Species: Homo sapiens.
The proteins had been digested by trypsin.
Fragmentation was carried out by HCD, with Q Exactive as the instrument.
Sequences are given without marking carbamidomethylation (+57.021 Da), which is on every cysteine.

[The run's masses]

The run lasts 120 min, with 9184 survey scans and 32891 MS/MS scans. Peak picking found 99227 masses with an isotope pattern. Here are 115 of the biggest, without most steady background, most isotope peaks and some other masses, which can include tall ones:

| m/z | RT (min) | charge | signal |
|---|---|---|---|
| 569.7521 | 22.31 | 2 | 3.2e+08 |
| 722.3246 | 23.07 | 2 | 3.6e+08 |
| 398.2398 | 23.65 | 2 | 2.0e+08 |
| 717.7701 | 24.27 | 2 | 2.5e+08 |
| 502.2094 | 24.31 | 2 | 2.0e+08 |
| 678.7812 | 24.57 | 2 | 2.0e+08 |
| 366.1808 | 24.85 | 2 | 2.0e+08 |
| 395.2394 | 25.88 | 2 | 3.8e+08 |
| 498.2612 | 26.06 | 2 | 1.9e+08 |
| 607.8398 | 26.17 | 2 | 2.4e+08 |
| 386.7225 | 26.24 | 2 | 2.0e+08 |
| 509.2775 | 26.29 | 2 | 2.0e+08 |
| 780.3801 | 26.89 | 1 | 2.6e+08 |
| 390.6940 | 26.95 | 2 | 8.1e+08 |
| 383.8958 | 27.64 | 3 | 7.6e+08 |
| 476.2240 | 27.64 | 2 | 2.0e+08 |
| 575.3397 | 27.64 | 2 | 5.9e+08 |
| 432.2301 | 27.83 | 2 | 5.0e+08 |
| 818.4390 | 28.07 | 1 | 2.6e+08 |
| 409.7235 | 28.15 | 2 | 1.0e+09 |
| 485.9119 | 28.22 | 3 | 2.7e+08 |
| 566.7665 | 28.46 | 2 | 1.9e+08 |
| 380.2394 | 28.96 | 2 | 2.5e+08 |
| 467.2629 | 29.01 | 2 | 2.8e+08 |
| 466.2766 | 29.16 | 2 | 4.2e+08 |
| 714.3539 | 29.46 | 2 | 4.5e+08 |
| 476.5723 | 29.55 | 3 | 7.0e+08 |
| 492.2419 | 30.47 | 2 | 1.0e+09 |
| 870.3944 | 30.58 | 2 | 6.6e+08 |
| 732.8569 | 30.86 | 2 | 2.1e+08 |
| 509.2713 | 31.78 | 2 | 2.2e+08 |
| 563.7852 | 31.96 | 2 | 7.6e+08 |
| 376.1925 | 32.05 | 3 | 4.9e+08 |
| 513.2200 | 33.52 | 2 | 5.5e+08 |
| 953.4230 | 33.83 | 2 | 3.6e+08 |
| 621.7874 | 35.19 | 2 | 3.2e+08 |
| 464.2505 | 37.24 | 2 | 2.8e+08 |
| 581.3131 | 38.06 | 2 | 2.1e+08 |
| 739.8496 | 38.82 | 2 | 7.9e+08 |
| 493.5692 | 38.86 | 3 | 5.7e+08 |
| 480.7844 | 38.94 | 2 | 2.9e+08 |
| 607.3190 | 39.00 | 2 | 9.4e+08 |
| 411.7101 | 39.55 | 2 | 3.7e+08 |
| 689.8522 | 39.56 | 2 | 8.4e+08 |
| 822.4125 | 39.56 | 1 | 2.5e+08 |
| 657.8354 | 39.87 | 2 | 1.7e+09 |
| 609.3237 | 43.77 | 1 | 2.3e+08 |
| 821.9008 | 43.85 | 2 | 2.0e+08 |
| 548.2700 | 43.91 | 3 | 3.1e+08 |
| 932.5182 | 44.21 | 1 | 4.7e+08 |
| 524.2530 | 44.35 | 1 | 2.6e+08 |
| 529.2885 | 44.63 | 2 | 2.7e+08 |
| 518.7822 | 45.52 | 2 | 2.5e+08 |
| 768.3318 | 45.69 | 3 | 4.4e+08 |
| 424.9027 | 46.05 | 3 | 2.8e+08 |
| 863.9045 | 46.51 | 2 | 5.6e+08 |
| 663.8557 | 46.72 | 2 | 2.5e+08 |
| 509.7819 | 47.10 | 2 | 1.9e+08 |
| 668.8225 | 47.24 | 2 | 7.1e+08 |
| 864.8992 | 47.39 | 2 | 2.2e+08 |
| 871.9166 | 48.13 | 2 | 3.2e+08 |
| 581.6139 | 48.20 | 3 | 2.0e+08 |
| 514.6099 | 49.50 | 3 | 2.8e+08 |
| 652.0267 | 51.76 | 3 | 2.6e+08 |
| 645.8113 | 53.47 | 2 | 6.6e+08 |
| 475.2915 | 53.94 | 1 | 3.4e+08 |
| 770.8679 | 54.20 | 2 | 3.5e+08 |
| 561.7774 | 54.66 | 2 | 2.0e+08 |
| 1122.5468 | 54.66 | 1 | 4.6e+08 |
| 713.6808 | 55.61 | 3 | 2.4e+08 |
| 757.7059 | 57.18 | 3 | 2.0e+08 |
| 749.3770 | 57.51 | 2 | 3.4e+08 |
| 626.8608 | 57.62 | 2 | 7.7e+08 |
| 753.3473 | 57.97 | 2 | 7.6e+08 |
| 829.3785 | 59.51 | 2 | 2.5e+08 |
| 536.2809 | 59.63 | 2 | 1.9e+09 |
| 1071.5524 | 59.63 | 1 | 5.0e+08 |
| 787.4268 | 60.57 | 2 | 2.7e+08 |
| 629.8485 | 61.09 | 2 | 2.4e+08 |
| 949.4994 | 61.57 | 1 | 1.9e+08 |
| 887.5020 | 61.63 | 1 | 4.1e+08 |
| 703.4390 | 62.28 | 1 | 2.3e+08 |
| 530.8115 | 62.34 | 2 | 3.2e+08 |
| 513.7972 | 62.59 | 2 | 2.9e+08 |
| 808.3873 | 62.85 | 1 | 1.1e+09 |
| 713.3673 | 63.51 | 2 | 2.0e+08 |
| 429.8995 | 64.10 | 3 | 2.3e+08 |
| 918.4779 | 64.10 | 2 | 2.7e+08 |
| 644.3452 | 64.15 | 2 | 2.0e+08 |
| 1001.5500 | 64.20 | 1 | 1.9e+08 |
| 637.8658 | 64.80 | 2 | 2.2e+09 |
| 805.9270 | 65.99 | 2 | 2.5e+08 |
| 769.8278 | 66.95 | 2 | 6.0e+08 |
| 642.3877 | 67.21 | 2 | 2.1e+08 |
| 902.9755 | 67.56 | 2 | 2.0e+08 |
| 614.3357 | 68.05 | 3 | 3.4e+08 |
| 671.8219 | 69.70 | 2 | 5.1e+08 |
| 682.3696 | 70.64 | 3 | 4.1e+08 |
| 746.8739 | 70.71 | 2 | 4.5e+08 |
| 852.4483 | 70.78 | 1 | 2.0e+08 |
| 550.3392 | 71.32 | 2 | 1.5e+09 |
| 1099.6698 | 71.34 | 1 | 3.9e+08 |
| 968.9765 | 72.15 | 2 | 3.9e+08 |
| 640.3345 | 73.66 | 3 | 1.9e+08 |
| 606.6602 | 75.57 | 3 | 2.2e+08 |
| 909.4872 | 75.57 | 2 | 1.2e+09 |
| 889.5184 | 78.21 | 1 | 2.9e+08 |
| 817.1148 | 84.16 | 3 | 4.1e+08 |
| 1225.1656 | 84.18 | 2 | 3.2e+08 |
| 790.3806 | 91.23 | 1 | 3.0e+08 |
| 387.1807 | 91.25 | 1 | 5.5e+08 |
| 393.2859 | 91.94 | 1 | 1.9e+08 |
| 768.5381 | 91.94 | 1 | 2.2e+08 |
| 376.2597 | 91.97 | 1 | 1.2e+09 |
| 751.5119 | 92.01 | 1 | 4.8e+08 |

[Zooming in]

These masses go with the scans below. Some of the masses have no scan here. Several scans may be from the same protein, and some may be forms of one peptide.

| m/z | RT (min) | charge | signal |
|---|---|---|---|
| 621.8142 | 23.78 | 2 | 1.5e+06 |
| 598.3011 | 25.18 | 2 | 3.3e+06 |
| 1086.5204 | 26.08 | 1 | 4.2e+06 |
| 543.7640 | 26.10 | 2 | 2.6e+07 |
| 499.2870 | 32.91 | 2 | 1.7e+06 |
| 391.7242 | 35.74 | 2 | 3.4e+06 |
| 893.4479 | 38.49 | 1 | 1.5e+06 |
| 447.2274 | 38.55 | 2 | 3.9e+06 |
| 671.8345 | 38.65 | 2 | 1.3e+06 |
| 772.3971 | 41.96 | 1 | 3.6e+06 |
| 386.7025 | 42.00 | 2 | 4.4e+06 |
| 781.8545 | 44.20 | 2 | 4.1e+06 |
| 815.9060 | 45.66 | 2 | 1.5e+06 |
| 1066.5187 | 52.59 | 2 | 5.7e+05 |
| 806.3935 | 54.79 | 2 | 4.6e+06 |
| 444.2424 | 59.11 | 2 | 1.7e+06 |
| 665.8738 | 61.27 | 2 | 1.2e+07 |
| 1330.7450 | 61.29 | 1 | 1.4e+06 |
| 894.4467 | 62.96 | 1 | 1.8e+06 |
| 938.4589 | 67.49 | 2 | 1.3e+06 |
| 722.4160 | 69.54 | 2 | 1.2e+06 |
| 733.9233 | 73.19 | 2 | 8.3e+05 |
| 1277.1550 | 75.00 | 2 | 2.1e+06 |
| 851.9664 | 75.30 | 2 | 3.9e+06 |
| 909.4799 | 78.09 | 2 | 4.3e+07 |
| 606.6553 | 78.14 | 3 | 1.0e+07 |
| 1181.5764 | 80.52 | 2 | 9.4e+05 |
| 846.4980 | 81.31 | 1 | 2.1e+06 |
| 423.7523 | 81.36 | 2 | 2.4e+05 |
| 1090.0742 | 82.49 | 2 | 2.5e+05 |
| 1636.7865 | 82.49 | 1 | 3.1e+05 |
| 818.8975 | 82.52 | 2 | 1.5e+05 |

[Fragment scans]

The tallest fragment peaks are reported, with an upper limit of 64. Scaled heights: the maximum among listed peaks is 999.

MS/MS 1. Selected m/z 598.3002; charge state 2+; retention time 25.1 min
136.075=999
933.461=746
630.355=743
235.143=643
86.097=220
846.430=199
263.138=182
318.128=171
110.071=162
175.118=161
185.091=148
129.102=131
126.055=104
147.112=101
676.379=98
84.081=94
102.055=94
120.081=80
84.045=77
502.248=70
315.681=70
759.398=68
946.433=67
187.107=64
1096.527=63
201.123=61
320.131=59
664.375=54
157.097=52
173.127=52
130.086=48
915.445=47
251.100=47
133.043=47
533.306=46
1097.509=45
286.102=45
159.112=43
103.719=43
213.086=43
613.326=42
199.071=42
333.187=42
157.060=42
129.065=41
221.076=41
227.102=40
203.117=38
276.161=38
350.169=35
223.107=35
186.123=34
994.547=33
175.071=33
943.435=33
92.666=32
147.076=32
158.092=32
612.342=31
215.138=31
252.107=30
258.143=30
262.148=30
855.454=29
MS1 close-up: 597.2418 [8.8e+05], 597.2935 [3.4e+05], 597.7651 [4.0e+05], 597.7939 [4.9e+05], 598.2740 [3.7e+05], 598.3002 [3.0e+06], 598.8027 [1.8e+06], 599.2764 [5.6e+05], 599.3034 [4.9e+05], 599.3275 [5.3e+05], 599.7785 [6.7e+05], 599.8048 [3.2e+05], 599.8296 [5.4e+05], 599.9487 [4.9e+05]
Labelled peaks: E-H2O immonium at 84.045, L/I immonium at 86.097, E immonium at 102.055, Y immonium at 136.075, internal SS-CO at 147.076, internal SS-H2O at 157.060, internal PS-CO at 157.097, y1-NH3 at 158.092, internal SL-CO at 173.127, internal SS at 175.071, y1 at 175.118, internal PS at 185.091, internal SL at 201.123, internal YS-CO at 223.107, internal EP at 227.102, a2 at 235.143, internal YS at 251.100, y2 at 262.148, b2 at 263.138, y6^2+ at 315.681, y3 at 333.187, b3 at 350.169, y5 at 533.306, y6-H2O at 612.342, y6-NH3 at 613.326, y6 at 630.355, y7 at 759.398, y8 at 846.430, y9-H2O at 915.445, y9 at 933.461, y10 at 1096.527
Match: VYSSEPSLASR [99%]
Source protein: Lactoperoxidase (LPO, P22079)

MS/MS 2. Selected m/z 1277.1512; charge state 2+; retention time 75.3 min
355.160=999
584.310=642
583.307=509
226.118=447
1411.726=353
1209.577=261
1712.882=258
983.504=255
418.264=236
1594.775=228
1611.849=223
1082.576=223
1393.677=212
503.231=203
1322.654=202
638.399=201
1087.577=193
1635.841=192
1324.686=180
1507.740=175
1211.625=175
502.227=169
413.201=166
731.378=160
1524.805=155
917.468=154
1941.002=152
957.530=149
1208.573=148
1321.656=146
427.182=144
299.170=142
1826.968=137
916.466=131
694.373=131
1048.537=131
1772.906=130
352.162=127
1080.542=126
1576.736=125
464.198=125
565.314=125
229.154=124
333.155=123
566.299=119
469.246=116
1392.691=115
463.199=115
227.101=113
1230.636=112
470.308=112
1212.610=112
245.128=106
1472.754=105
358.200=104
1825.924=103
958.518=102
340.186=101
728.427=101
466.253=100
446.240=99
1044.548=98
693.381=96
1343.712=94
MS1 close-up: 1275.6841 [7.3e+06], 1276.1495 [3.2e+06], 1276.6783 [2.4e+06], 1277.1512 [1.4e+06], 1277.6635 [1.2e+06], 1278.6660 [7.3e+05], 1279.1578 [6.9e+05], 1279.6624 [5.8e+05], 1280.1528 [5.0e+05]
Labelled peaks: internal GAP at 226.118, b4 at 413.201, y4 at 470.308, y6 at 638.399, y10 at 983.504, y11 at 1082.576, y12 at 1211.625, y13 at 1324.686, y14 at 1411.726, y15 at 1524.805, y16 at 1611.849, y17 at 1712.882, y19 at 1941.002
Match: VTDPSLDLTSLSLEVGCGAPAPVVR [90%]
Source protein: Lactoperoxidase (LPO, P22079)

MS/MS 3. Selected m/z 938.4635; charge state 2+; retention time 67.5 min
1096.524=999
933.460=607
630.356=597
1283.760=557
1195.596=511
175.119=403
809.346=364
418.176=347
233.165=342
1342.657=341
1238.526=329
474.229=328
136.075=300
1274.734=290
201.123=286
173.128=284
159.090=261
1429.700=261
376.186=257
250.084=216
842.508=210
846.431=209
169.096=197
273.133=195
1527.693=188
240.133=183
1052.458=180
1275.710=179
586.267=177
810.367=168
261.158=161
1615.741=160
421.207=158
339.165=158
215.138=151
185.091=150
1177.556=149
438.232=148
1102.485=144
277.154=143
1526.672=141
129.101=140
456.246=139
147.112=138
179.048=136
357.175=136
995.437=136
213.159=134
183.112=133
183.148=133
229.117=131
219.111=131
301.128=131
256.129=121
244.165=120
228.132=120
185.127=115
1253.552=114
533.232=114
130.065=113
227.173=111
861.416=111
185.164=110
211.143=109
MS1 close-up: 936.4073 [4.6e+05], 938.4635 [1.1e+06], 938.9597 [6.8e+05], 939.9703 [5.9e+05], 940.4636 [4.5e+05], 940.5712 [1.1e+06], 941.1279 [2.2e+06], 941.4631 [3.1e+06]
Compared with scan 1, this peptide measures about 680.33 Da heavier. Shared peaks include that scan's y1, y6, y8, y9 and y10.
Labelled peaks: Y immonium at 136.075, y1 at 175.119, a2 at 233.165, b2 at 261.158, b3 at 376.186, internal PSLAS at 456.246, y6 at 630.356, y8 at 846.431, y9 at 933.460, y10 at 1096.524, y11 at 1195.596, y12 at 1342.657, y13 at 1429.700, y15 at 1615.741
Match: FLDASFVYSSEPSLASR [99%]
Source protein: Lactoperoxidase (LPO, P22079)

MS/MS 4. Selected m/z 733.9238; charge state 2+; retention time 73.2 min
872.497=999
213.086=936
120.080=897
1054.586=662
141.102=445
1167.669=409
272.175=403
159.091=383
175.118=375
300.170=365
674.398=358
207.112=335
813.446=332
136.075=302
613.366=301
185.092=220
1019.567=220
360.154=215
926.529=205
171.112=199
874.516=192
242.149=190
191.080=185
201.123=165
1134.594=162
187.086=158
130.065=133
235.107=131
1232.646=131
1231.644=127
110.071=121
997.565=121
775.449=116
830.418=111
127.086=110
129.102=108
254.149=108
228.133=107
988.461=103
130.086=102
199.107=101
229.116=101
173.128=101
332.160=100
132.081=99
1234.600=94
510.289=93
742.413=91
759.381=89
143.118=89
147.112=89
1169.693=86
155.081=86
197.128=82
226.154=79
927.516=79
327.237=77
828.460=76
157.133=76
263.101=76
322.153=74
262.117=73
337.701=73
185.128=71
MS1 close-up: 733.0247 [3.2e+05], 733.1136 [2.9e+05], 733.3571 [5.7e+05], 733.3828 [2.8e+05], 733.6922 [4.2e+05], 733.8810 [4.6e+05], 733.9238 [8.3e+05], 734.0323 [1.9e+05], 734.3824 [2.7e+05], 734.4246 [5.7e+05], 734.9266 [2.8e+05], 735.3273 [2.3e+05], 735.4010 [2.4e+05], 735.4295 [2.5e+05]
Labelled peaks: W immonium at 159.091, y1 at 175.118, internal IGA at 242.149, a2 at 272.175, b2 at 300.170, y5 at 613.366, y6 at 742.413, y7 at 813.446, y8 at 926.529, y9 at 997.565, y10 at 1054.586, y11 at 1167.669
Match: IWIGAIAEPLVER [99%]
Source protein: Lactoperoxidase (LPO, P22079)

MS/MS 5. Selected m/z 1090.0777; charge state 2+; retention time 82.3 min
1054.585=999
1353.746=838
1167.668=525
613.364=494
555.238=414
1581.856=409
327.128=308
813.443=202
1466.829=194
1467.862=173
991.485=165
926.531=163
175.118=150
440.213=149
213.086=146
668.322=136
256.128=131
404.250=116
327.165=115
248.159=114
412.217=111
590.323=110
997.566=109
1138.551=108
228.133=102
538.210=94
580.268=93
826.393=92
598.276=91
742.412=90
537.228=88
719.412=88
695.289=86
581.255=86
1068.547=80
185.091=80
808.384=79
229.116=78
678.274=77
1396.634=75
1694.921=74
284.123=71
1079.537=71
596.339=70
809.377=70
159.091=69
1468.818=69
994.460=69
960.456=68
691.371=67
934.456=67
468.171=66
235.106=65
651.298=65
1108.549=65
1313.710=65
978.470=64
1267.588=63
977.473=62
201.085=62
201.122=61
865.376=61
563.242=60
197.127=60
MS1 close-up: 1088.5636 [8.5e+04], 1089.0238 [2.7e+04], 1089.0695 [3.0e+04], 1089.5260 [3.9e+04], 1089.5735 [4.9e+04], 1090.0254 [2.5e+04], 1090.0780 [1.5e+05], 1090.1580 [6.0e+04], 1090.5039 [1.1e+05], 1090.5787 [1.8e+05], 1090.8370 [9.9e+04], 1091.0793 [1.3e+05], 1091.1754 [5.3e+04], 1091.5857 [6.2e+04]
Relative to scan 4, this peptide measures about 712.31 Da heavier. The peaks in common include scan 4's y1, y5, y6, y7, y8, y9, y10 and y11.
Labelled peaks: W immonium at 159.091, y1 at 175.118, internal PD-CO at 185.091, internal AE at 201.085, internal ID-CO at 201.122, internal PD at 213.086, a3 at 228.133, internal ID at 229.116, b3 at 256.128, internal PDN at 327.128, internal PDNI at 440.213, b5-NH3 at 468.171, internal PDNID at 555.238, b6-H2O at 580.268, b6-NH3 at 581.255, y5-NH3 at 596.339, b6 at 598.276, y5 at 613.364, internal PDNIDI at 668.322, y6 at 742.412, b8-H2O at 808.384, y7 at 813.443, b8 at 826.393, y8 at 926.531, b9-H2O at 994.460, y9 at 997.566, y10 at 1054.585, y11 at 1167.668, y12 at 1353.746, y13 at 1466.829, y14 at 1581.856
Match: GTPDNIDIWIGAIAEPLVER [99%]
Source protein: Lactoperoxidase (LPO, P22079)

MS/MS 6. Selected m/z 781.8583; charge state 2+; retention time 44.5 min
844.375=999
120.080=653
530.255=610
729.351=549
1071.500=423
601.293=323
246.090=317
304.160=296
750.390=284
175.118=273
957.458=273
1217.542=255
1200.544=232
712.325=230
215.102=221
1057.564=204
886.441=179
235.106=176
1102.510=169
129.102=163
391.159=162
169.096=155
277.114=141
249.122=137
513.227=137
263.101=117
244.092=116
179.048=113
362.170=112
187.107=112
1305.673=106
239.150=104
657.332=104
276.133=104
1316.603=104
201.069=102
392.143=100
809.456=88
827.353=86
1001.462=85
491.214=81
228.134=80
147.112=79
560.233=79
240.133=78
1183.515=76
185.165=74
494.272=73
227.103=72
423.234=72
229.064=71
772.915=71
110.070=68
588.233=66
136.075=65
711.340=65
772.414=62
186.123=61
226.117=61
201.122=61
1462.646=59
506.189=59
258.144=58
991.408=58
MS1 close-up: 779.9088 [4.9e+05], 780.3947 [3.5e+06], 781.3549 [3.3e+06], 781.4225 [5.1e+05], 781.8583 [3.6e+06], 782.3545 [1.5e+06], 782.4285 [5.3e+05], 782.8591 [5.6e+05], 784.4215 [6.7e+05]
Labelled peaks: F immonium at 120.080, y1 at 175.118, a2 at 187.107, b2 at 215.102, b3 at 362.170, internal DFE at 392.143, b4 at 491.214, y8 at 1071.500, y9-NH3 at 1183.515, y9 at 1200.544, y11 at 1462.646
Match: VDFEEFVRMM(ox)SR isolated at M+1 [25%]; else VDFEEFVRM(ox)MSR isolated at M+1 [20%]
Same sequence; the site is what is uncertain.
Source protein: Calcium-binding protein 1 (CABP1, Q9NZU7) (or a close relative), if the peptide is right

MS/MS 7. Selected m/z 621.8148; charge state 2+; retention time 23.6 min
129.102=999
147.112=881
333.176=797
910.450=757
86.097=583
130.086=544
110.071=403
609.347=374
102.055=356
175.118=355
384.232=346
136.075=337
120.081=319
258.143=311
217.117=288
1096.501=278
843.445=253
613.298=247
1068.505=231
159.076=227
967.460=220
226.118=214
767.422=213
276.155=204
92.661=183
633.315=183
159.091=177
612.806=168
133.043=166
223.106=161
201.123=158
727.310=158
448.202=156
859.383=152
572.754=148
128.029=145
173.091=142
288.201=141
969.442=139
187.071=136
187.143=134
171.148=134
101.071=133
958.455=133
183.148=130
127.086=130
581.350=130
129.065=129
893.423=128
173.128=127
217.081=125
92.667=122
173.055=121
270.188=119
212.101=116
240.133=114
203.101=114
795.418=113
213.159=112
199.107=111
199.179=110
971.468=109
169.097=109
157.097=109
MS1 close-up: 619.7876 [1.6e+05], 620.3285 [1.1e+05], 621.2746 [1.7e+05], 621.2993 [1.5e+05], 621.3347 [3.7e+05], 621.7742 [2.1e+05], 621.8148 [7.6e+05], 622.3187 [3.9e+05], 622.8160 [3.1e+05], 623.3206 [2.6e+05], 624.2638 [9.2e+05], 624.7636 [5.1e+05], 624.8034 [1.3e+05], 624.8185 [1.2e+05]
Labelled peaks: L/I immonium at 86.097, Q immonium at 101.071, E immonium at 102.055, y1-H2O at 129.102, y1-NH3 at 130.086, y1 at 147.112, internal GE-CO at 159.076, W immonium at 159.091, internal DG at 173.055, internal GE at 187.071, internal NP at 212.101, internal PQ at 226.118, y2-H2O at 258.143, b2 at 270.188, y2 at 276.155, y3 at 333.176, b3 at 384.232, y4 at 448.202, a5 at 581.350, b5 at 609.347, precursor-H2O^2+ at 612.806, precursor-NH3^2+ at 613.298, a6 at 767.422, b6 at 795.418, y7 at 859.383, b7-NH3 at 893.423, b7 at 910.450, b8 at 967.460, y9-H2O at 1068.505, b9 at 1096.501
Match: RLNPQWDGEK [99%]
Source protein: Lactoperoxidase (LPO, P22079)

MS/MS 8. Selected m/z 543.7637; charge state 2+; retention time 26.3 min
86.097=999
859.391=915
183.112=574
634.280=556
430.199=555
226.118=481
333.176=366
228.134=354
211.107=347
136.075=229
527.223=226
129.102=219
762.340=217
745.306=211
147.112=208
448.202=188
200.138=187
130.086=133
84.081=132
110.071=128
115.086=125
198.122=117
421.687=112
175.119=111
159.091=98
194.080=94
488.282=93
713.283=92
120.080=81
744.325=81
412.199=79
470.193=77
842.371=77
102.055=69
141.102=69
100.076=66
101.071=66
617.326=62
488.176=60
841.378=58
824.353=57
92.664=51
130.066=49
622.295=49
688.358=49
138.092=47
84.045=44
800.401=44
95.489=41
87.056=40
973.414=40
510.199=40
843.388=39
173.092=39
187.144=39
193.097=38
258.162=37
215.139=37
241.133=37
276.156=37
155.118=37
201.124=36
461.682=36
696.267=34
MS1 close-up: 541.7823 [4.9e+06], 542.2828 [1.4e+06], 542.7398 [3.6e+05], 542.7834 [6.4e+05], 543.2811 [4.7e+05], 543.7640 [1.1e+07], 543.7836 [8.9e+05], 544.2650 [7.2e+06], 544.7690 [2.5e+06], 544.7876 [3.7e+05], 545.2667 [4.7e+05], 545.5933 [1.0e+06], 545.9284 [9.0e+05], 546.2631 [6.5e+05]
Compared with scan 7, the neutral mass is about 156.10 Da lighter. The peaks in common include scan 7's y1, y2, y3, y4 and y7. Shifted by that mass: scan 7's b3 to 228.134 (b2 here).
Labelled peaks: E-H2O immonium at 84.045, K-NH3 immonium at 84.081, L/I immonium at 86.097, N immonium at 87.056, Q immonium at 101.071, E immonium at 102.055, y1-H2O at 129.102, y1-NH3 at 130.086, y1 at 147.112, W immonium at 159.091, internal PQ-CO at 198.122, a2 at 200.138, b2-NH3 at 211.107, internal PQ at 226.118, b2 at 228.134, y2 at 276.156, y3 at 333.176, internal PQW at 412.199, y7-NH3^2+ at 421.687, y7^2+ at 430.199, y4 at 448.202, internal WDGE at 488.176, internal PQWD at 527.223, b5-NH3 at 622.295, y5 at 634.280, internal PQWDGE at 713.283, y6-H2O at 744.325, y6-NH3 at 745.306, y6 at 762.340, y7-H2O at 841.378, y7-NH3 at 842.371, y7 at 859.391
Match: LNPQWDGEK [99%]
Source protein: Lactoperoxidase (LPO, P22079)

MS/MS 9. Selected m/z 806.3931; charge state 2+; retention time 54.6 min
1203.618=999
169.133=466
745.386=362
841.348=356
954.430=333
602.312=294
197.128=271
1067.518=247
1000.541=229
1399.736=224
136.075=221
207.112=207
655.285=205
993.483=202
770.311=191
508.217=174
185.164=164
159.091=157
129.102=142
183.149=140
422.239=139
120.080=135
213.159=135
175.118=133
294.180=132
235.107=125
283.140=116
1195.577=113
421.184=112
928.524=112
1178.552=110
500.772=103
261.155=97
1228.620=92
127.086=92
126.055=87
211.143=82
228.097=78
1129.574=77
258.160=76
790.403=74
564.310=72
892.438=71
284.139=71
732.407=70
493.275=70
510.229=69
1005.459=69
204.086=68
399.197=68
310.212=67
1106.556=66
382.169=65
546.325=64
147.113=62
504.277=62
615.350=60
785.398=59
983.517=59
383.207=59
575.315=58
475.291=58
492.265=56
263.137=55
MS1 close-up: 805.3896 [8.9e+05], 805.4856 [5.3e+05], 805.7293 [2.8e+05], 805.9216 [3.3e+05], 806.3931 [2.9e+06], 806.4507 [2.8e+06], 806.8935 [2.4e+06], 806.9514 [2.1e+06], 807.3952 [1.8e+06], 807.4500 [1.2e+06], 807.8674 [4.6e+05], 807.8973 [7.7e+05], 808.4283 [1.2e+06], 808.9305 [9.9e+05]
Labelled peaks: F immonium at 120.080, y1-H2O at 129.102, y1 at 147.113, b3-H2O at 228.097, y2 at 261.155, b4-H2O at 399.197, y3 at 421.184, y4 at 508.217, y5 at 655.285, y6 at 770.311, y7 at 841.348, y8 at 954.430, y9 at 1067.518, y10-NH3 at 1178.552, y10 at 1195.577
Match: SGTK(carb)QLLADFSCNK [90%]
Source protein: Protein-glutamine gamma-glutamyltransferase E (TGM3, Q08188)

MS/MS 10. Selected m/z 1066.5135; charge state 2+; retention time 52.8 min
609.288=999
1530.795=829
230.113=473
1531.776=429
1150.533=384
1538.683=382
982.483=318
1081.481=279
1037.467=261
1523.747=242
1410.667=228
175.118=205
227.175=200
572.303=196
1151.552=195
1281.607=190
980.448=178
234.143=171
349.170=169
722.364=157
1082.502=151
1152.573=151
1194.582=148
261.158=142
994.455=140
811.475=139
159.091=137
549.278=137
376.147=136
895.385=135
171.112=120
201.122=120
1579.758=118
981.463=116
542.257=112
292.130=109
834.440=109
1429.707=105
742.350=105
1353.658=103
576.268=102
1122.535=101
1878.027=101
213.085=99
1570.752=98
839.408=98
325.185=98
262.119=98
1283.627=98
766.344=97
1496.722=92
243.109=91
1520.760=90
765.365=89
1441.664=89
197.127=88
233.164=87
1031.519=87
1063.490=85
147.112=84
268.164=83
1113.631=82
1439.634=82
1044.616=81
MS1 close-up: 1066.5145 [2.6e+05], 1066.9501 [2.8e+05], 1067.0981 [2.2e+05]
Labelled peaks: y1 at 147.112, b2 at 171.112, y2 at 234.143, internal GLP at 268.164, y3 at 349.170, internal PYD at 376.147, b5 at 542.257, y5 at 609.288, y6 at 722.364, b9 at 980.448, y17^2+ at 981.463, y8 at 982.483, b10 at 1037.467, b11 at 1150.533, y10 at 1152.573, b13 at 1410.667, b14 at 1523.747
Match: AVNQEVSDHGLPYLPYDSK [99%]
Source protein: Lactoperoxidase (LPO, P22079)

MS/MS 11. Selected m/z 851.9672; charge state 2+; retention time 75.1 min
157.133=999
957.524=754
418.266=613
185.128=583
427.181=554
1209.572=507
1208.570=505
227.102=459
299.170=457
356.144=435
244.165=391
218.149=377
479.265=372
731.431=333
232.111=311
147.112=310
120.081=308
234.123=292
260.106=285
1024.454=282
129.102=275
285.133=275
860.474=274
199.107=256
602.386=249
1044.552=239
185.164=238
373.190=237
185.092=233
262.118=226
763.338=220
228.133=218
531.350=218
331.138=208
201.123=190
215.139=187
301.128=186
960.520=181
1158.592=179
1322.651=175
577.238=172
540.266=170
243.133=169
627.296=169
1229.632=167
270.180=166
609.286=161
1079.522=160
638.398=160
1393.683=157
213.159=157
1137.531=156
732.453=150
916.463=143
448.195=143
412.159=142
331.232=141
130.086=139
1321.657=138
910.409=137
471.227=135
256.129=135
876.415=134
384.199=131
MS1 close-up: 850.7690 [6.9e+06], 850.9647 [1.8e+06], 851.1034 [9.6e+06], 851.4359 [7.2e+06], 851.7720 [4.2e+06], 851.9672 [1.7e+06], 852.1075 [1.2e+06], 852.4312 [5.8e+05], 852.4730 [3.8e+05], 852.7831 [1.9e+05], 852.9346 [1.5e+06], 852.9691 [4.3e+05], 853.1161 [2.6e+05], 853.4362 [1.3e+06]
Labelled peaks: none made
Match: no reliable match

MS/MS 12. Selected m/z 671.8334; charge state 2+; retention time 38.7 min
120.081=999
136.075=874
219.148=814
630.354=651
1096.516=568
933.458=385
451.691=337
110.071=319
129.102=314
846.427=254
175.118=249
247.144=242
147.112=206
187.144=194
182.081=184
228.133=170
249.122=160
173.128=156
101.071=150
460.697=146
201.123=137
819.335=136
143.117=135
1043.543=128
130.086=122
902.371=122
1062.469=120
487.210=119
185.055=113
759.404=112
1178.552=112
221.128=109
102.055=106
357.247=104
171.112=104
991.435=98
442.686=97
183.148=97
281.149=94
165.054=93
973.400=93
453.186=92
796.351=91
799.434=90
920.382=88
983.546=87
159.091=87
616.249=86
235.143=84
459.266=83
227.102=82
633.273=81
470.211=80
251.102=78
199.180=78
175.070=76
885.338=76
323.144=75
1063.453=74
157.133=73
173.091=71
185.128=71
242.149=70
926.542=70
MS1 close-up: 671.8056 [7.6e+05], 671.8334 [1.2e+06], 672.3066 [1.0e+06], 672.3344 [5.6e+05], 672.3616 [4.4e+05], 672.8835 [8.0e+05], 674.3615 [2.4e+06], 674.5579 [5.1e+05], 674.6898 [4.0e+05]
Relative to scan 1, this peptide measures about 147.07 Da heavier. The peaks in common include that scan's y1, y6, y7, y8, y9 and y10.
Labelled peaks: E immonium at 102.055, F immonium at 120.081, Y immonium at 136.075, internal LA-CO at 157.133, internal SL-CO at 173.128, internal SS at 175.070, y1 at 175.118, internal LA at 185.128, internal SL at 201.123, a2 at 219.148, internal EP at 227.102, b2 at 247.144, internal YS at 251.102, y6 at 630.354, y7 at 759.404, y8 at 846.427, y9 at 933.458, y10 at 1096.516, y11-NH3 at 1178.552
Match: FVYSSEPSLASR [99%]
Source protein: Lactoperoxidase (LPO, P22079)

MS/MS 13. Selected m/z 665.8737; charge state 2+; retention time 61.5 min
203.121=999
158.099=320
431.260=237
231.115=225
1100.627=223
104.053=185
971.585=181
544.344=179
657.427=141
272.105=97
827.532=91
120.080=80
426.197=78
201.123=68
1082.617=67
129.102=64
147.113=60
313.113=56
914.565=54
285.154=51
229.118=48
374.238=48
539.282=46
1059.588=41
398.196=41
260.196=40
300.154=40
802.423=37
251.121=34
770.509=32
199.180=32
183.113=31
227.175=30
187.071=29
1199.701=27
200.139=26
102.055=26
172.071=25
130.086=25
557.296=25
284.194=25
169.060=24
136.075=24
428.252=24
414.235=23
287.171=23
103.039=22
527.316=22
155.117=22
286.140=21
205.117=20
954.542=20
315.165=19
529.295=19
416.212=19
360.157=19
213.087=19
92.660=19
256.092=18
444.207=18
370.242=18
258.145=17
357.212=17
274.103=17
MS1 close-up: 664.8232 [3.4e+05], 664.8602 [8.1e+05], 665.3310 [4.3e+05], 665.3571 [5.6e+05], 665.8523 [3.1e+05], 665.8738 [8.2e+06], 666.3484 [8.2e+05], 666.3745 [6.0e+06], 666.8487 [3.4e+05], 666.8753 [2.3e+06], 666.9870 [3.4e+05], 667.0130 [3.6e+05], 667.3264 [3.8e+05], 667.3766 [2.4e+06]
Labelled peaks: E immonium at 102.055, M immonium at 104.053, y1-H2O at 129.102, y1-NH3 at 130.086, y1 at 147.113, internal EG-H2O at 169.060, internal GN at 172.071, internal EG at 187.071, internal LL-CO at 199.180, internal VE-CO at 201.123, a2 at 203.121, internal LL at 227.175, internal VE at 229.118, b2 at 231.115, internal EGS-H2O at 256.092, internal SGL at 258.145, y2 at 260.196, internal EGS at 274.103, internal GLL at 284.194, internal LGN at 285.154, internal VEG at 286.140, internal GSGL at 315.165, y3-NH3 at 357.212, b3 at 360.157, y3 at 374.238, y4-NH3 at 414.235, y4 at 431.260, y5-NH3 at 527.316, y5 at 544.344, y6 at 657.427, y7 at 770.509, y8 at 827.532, y9 at 914.565, y10 at 971.585, y11-H2O at 1082.617, y11 at 1100.627, y12 at 1199.701
Match: MVEGSGLLLGNLK [99%]
Source protein: Protein-glutamine gamma-glutamyltransferase E (TGM3, Q08188)

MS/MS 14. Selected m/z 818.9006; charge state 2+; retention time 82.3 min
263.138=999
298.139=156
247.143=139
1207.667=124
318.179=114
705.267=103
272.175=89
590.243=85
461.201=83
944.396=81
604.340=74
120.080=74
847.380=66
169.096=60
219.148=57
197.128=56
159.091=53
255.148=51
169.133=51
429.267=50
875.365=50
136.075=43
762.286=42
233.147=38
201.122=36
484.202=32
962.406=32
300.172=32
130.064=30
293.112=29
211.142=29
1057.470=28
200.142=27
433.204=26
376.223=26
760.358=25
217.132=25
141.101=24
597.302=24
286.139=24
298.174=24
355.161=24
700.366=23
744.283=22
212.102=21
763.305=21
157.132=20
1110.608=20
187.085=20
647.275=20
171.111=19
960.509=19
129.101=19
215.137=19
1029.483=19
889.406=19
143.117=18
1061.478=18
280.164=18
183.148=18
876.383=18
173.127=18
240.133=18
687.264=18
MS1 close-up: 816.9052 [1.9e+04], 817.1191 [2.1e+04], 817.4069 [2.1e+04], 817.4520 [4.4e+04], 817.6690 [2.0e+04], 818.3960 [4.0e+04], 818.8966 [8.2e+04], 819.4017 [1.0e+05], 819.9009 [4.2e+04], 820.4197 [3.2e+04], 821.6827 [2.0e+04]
Labelled peaks: F immonium at 120.080, Y immonium at 136.075, W immonium at 159.091, y2 at 263.138, a2 at 272.175, internal SLP-H2O at 280.164, internal DGL at 286.139, internal PAE at 298.139, internal SLP at 298.174, b2 at 300.172, y3 at 376.223, internal PAEY at 461.201, internal PAEYE at 590.243, b5 at 597.302, internal PAEYED at 705.267, b6 at 760.358, b7 at 889.406
Match: WLPAEYEDGLSLPF [99%]
Source protein: Lactoperoxidase (LPO, P22079) (or a close relative)

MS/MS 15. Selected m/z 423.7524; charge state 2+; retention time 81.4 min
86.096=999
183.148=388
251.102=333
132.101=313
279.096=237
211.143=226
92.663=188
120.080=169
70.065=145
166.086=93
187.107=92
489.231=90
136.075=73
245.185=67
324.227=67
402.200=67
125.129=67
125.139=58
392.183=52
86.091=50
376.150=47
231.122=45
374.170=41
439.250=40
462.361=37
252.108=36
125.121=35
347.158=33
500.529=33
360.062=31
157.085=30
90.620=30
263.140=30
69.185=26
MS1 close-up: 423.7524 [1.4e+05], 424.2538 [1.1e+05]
Labelled peaks: P immonium at 70.065, L/I immonium at 86.096, y1 at 132.101, Y immonium at 136.075, internal LP-CO at 183.148, internal LP at 211.143, y2 at 245.185, a2 at 251.102, b2 at 279.096, internal LPI at 324.227, b3-H2O at 374.170, b3 at 392.183, b4 at 489.231
Match: DYLPILL [95%]
Source protein: Lactoperoxidase (LPO, P22079) (or a close relative)

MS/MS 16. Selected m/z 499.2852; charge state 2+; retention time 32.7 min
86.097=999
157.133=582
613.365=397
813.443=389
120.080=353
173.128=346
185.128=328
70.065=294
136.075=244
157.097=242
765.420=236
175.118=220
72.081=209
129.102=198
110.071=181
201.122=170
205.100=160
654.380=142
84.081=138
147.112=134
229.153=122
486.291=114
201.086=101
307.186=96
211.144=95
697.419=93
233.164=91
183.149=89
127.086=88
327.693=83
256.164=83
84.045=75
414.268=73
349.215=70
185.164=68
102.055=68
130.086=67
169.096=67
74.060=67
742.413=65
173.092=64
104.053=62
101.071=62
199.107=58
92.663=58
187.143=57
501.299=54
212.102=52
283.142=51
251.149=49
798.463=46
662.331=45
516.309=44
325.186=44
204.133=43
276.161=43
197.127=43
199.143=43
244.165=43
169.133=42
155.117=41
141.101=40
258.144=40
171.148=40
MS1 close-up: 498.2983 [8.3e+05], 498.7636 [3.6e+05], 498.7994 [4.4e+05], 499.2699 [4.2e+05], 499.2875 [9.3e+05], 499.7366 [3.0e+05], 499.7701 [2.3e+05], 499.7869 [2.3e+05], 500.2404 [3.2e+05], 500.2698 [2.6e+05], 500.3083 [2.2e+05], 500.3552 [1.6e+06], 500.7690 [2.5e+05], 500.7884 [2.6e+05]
Relative to scan 4, the neutral mass is about 469.28 Da lighter. Recurring here: scan 4's y1, y5, y6 and y7.
Labelled peaks: P immonium at 70.065, V immonium at 72.081, E-H2O immonium at 84.045, L/I immonium at 86.097, E immonium at 102.055, a2 at 157.133, internal AE-CO at 173.092, y1 at 175.118, internal PL-CO at 183.149, b2 at 185.128, internal AE at 201.086, internal PL at 211.144, b3 at 256.164, y5^2+ at 307.186, y4 at 516.309, y5 at 613.365, y6 at 742.413, y7 at 813.443
Match: AIAEPLVER [98%]
Source protein: Lactoperoxidase (LPO, P22079)

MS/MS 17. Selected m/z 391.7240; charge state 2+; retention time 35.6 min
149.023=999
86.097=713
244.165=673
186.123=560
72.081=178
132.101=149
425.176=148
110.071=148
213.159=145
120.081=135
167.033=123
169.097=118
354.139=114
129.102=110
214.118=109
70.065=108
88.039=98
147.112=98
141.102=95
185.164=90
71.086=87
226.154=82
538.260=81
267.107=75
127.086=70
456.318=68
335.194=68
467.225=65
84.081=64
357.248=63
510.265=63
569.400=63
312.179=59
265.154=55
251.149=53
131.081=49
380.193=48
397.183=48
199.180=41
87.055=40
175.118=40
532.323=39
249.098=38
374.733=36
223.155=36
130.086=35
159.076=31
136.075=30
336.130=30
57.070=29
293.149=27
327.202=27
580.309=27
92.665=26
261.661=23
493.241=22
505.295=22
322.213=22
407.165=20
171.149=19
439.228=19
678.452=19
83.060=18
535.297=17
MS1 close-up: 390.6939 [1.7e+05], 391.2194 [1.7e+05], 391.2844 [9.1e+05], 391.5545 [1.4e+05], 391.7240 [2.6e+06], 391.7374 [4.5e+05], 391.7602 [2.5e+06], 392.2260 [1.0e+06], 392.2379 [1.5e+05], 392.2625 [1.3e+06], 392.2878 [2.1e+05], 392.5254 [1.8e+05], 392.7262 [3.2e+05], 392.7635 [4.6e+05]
Labelled peaks: L/I immonium at 86.097, H immonium at 110.071, a2 at 131.081, y1 at 132.101, b2 at 159.076, a4 at 397.183, b4-H2O at 407.165, b4 at 425.176, a5 at 510.265, b5 at 538.260
Match: ASEHILL [30%]
Source protein: Lactoperoxidase (LPO, P22079), if the peptide is right

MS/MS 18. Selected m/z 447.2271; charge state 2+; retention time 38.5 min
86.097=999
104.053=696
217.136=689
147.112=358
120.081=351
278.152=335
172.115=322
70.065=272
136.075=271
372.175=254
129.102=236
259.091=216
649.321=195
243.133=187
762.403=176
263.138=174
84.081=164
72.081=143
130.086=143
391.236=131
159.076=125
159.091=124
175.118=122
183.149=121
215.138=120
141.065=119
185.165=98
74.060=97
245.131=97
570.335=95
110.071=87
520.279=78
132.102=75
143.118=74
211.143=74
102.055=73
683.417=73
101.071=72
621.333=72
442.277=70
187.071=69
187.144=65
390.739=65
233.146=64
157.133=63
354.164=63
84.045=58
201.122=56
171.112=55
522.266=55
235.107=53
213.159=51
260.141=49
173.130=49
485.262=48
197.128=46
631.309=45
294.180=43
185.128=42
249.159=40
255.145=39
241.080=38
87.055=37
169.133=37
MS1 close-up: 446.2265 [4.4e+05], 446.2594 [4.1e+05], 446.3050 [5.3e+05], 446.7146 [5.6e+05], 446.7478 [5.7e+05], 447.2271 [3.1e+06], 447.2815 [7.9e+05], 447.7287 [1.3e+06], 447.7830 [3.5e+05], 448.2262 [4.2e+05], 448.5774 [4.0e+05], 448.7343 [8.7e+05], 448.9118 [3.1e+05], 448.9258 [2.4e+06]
Labelled peaks: E-H2O immonium at 84.045, K-NH3 immonium at 84.081, L/I immonium at 86.097, E immonium at 102.055, M immonium at 104.053, y1-H2O at 129.102, y1-NH3 at 130.086, y1 at 147.112, internal LE-CO at 215.138, a2 at 217.136, internal EE-H2O at 241.080, internal LE at 243.133, b2 at 245.131, internal EE at 259.091, y2-H2O at 260.141, y2 at 278.152, internal LEE-H2O at 354.164, internal LEE at 372.175, y3 at 391.236, internal LEEI at 485.262, y4 at 520.279, y5-H2O at 631.309, y5 at 649.321, y6 at 762.403
Match: MLEEIMK [99%]
Source protein: Fibrinogen gamma chain (FGG, P02679)

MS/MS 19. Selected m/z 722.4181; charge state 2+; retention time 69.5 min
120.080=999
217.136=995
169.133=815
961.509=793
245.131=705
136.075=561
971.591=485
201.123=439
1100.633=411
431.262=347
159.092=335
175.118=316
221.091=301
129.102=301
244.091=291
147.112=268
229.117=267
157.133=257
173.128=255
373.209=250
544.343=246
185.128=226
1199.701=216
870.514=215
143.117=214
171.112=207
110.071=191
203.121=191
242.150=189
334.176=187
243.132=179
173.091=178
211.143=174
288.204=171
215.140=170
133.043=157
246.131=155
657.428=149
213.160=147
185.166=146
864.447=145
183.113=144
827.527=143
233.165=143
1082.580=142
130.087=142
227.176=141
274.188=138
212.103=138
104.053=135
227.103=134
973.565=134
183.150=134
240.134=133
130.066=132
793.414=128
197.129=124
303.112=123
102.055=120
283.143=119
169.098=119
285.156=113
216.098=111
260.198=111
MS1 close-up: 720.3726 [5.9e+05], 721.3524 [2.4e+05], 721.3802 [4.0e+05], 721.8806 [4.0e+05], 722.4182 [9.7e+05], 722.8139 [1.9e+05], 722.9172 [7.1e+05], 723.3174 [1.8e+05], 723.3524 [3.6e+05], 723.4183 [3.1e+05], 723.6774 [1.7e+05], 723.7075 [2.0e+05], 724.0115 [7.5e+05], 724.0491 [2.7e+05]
Against scan 13, the neutral mass is about 113.09 Da heavier. Shared peaks include scan 13's y2, y4, y5, y6, y8, y10, y11 and y12.
Labelled peaks: E immonium at 102.055, M immonium at 104.053, y1-H2O at 129.102, y1-NH3 at 130.087, y1 at 147.112, a2 at 217.136, b2 at 245.131, y2 at 260.198, internal LGN at 285.156, y4 at 431.262, y5 at 544.343, y6 at 657.428, y8 at 827.527, y10 at 971.591, y11 at 1100.633, y12 at 1199.701
Match: LMVEGSGLLLGNLK [99%]
Source protein: Protein-glutamine gamma-glutamyltransferase E (TGM3, Q08188)

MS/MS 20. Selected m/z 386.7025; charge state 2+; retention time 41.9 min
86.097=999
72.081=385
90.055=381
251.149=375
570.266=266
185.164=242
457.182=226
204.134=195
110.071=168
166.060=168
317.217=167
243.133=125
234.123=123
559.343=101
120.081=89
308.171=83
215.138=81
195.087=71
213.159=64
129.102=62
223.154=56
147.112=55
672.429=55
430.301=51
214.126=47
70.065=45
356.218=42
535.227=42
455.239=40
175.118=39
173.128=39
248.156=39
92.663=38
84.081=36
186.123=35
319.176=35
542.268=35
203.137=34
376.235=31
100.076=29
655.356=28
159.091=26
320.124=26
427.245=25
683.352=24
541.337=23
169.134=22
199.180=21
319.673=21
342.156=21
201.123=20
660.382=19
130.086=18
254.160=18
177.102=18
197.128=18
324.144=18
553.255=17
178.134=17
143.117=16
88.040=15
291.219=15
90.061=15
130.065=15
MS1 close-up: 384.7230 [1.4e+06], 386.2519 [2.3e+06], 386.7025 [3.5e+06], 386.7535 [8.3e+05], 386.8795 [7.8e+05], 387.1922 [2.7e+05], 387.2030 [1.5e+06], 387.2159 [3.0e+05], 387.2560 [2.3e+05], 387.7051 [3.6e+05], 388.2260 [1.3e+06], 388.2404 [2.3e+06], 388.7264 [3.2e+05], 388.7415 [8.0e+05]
Labelled peaks: L/I immonium at 86.097, D immonium at 88.040, y1 at 90.055, H immonium at 110.071, F immonium at 120.081, internal HG at 195.087, y2 at 203.137, a2 at 223.154, b2 at 251.149, b3 at 308.171, internal GFD at 320.124, internal HGF at 342.156, a4 at 427.245, b4 at 455.239, internal HGFD at 457.182, a5 at 542.268, b5 at 570.266, a6 at 655.356, b6 at 683.352
Match: IHGFDLA [90%]
Source protein: Lactoperoxidase (LPO, P22079)

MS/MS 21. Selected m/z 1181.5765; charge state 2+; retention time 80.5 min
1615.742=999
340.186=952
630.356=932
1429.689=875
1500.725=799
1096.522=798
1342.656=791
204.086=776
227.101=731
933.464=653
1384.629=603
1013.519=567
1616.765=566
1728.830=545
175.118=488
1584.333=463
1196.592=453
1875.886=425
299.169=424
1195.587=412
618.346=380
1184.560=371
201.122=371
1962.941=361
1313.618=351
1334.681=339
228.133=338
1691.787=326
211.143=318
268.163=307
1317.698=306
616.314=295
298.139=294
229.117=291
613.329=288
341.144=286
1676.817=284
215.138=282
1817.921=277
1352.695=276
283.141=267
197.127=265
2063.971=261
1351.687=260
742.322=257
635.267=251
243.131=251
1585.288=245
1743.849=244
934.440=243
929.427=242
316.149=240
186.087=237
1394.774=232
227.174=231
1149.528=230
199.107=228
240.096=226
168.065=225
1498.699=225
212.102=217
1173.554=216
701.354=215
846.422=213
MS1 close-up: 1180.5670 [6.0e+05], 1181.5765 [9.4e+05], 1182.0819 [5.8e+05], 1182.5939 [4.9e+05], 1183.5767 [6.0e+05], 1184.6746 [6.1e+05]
Compared with scan 3, this peptide measures about 486.23 Da heavier. Recurring here: scan 3's y1, y6, y8, y10, y11, y12 and y15.
Labelled peaks: y1 at 175.118, b2 at 186.087, b3 at 299.169, y6-NH3 at 613.329, b6-H2O at 616.314, y6 at 630.356, y8 at 846.422, b9 at 933.464, y10 at 1096.522, y11 at 1195.587, y11 iso1 at 1196.592, y12 at 1342.656, b13 at 1429.689, b14-H2O at 1498.699, y14 at 1500.725, y15 at 1615.742, y16 at 1728.830, y17 at 1875.886, y18 at 1962.941, y19 at 2063.971
Match: NALTSFLDASFVYSSEPSLASR [99%]
Source protein: Lactoperoxidase (LPO, P22079)

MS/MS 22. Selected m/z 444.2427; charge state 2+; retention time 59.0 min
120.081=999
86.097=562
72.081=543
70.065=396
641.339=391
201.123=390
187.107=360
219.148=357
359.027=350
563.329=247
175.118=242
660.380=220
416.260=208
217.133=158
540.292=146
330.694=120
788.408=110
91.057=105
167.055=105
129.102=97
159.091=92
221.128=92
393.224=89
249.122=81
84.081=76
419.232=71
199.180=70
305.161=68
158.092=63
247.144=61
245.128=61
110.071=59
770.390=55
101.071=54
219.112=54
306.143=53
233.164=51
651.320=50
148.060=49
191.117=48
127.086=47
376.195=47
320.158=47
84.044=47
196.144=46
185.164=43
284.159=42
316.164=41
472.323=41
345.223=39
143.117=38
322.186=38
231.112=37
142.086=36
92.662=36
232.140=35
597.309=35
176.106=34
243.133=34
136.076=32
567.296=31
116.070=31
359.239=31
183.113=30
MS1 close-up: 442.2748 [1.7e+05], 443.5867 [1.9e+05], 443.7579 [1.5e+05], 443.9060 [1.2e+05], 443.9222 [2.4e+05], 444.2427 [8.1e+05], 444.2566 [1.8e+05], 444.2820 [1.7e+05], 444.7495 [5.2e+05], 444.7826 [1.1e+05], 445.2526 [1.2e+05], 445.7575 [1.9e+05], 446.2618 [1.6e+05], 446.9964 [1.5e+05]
Labelled peaks: V immonium at 72.081, F immonium at 120.081, y1-NH3 at 158.092, y1 at 175.118, a2 at 219.148, b2 at 247.144, y2-NH3 at 305.161, internal TFA at 320.158, y2 at 322.186, y3-NH3 at 376.195, y3 at 393.224, y4 at 540.292, y5 at 641.339, y6-H2O at 770.390, y6 at 788.408
Match: VFTFAFR [99%]
Source protein: Lactoperoxidase (LPO, P22079)

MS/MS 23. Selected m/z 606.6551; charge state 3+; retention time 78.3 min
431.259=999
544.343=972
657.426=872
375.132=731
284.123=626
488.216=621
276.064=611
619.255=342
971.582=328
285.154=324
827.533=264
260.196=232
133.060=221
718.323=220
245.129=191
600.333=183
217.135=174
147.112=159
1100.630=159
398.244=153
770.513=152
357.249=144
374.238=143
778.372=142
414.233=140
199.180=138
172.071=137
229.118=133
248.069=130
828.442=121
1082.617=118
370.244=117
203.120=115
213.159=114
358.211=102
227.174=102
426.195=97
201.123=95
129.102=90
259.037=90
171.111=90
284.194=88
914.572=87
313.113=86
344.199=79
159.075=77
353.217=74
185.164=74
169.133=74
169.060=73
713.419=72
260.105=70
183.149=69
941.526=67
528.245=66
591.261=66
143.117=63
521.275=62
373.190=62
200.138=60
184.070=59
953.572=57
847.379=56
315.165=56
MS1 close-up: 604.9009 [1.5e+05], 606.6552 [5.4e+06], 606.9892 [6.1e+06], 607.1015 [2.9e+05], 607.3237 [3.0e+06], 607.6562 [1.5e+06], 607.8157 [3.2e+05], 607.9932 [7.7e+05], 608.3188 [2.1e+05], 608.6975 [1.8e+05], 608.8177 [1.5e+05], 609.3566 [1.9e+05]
Compared with scan 19, the neutral mass is about 374.12 Da heavier. Recurring here: that scan's y1, y2, y4, y5, y6, y8, y10 and y11. Shifted by that mass: scan 19's b2 to 619.255 (b5 here).
Labelled peaks: y1-H2O at 129.102, internal GL-CO at 143.117, y1 at 147.112, internal GL at 171.111, internal GN at 172.071, internal VL-CO at 185.164, internal LL-CO at 199.180, internal VE-CO at 201.123, internal VL at 213.159, internal LM-CO at 217.135, internal LL at 227.174, internal VE at 229.118, internal LM at 245.129, a2 at 248.069, internal CV at 260.105, y2 at 260.196, b2 at 276.064, internal GLL at 284.194, internal LGN at 285.154, internal GSGL at 315.165, internal VLM at 344.199, internal CVL at 373.190, y3 at 374.238, b3 at 375.132, y4-NH3 at 414.233, y4 at 431.259, b4 at 488.216, y5 at 544.343, a5 at 591.261, b5 at 619.255, y6 at 657.426, b6 at 718.323, y7 at 770.513, y8 at 827.533, y9 at 914.572, y10-H2O at 953.572, y10 at 971.582, y11-H2O at 1082.617, y11 at 1100.630
Match: DCVLMVEGSGLLLGNLK [99%]
Source protein: Protein-glutamine gamma-glutamyltransferase E (TGM3, Q08188)

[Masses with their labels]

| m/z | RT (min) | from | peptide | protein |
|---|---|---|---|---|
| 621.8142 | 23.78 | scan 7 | RLNPQWDGEK | LPO |
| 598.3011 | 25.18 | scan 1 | VYSSEPSLASR | LPO |
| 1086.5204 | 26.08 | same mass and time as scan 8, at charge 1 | LNPQWDGEK | LPO |
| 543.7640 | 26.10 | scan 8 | LNPQWDGEK | LPO |
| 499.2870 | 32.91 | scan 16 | AIAEPLVER | LPO |
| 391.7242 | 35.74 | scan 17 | ASEHILL (only a guess) | LPO, if the peptide is right |
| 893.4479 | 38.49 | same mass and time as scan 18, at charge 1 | MLEEIMK | FGG |
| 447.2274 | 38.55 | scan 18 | MLEEIMK | FGG |
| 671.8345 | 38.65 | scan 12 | FVYSSEPSLASR | LPO |
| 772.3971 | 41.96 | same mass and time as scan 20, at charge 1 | IHGFDLA | LPO |
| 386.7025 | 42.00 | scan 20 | IHGFDLA | LPO |
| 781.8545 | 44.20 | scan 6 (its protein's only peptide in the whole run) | VDFEEFVRMM(ox)SR isolated at M+1 (only a guess) | CABP1 (or a close relative), if the peptide is right (rests on one peptide) |
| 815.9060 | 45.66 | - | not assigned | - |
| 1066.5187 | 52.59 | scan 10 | AVNQEVSDHGLPYLPYDSK | LPO |
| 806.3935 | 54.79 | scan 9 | SGTK(carb)QLLADFSCNK | TGM3 |
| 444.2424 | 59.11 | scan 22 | VFTFAFR | LPO |
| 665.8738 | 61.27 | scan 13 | MVEGSGLLLGNLK | TGM3 |
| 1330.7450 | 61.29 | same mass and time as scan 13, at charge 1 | MVEGSGLLLGNLK | TGM3 |
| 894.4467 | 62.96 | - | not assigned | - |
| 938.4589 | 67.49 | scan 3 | FLDASFVYSSEPSLASR | LPO |
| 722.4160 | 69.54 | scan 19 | LMVEGSGLLLGNLK | TGM3 |
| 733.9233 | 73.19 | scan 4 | IWIGAIAEPLVER | LPO |
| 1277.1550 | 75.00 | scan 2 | VTDPSLDLTSLSLEVGCGAPAPVVR | LPO |
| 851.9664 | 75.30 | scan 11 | not assigned | - |
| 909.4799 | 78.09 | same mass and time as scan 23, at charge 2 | DCVLMVEGSGLLLGNLK | TGM3 |
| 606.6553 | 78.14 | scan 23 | DCVLMVEGSGLLLGNLK | TGM3 |
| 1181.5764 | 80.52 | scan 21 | NALTSFLDASFVYSSEPSLASR | LPO |
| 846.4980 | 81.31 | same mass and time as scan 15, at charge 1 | DYLPILL | LPO (or a close relative) |
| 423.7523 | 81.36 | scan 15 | DYLPILL | LPO (or a close relative) |
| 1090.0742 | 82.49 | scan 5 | GTPDNIDIWIGAIAEPLVER | LPO |
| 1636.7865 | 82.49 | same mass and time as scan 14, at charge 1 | WLPAEYEDGLSLPF | LPO (or a close relative) |
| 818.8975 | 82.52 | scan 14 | WLPAEYEDGLSLPF | LPO (or a close relative) |

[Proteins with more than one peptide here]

- Scans 1, 2, 3, 4, 5, 7, 8, 10, 12, 14, 15, 16, 20, 21 and 22: 15 peptides of Lactoperoxidase (LPO, P22079). These scans cover residues 107-131, 163-176, 298-319, 331-349, 399-408, 428-434, 459-465, 545-551 and 602-621 of its 712 residues. 2 of the peptides could also come from a close relative. Scan 17 may belong here too.
- Scans 9, 13, 19 and 23: 4 peptides of Protein-glutamine gamma-glutamyltransferase E (TGM3, Q08188). These scans cover residues 627-643 and 666-679 of its 693 residues.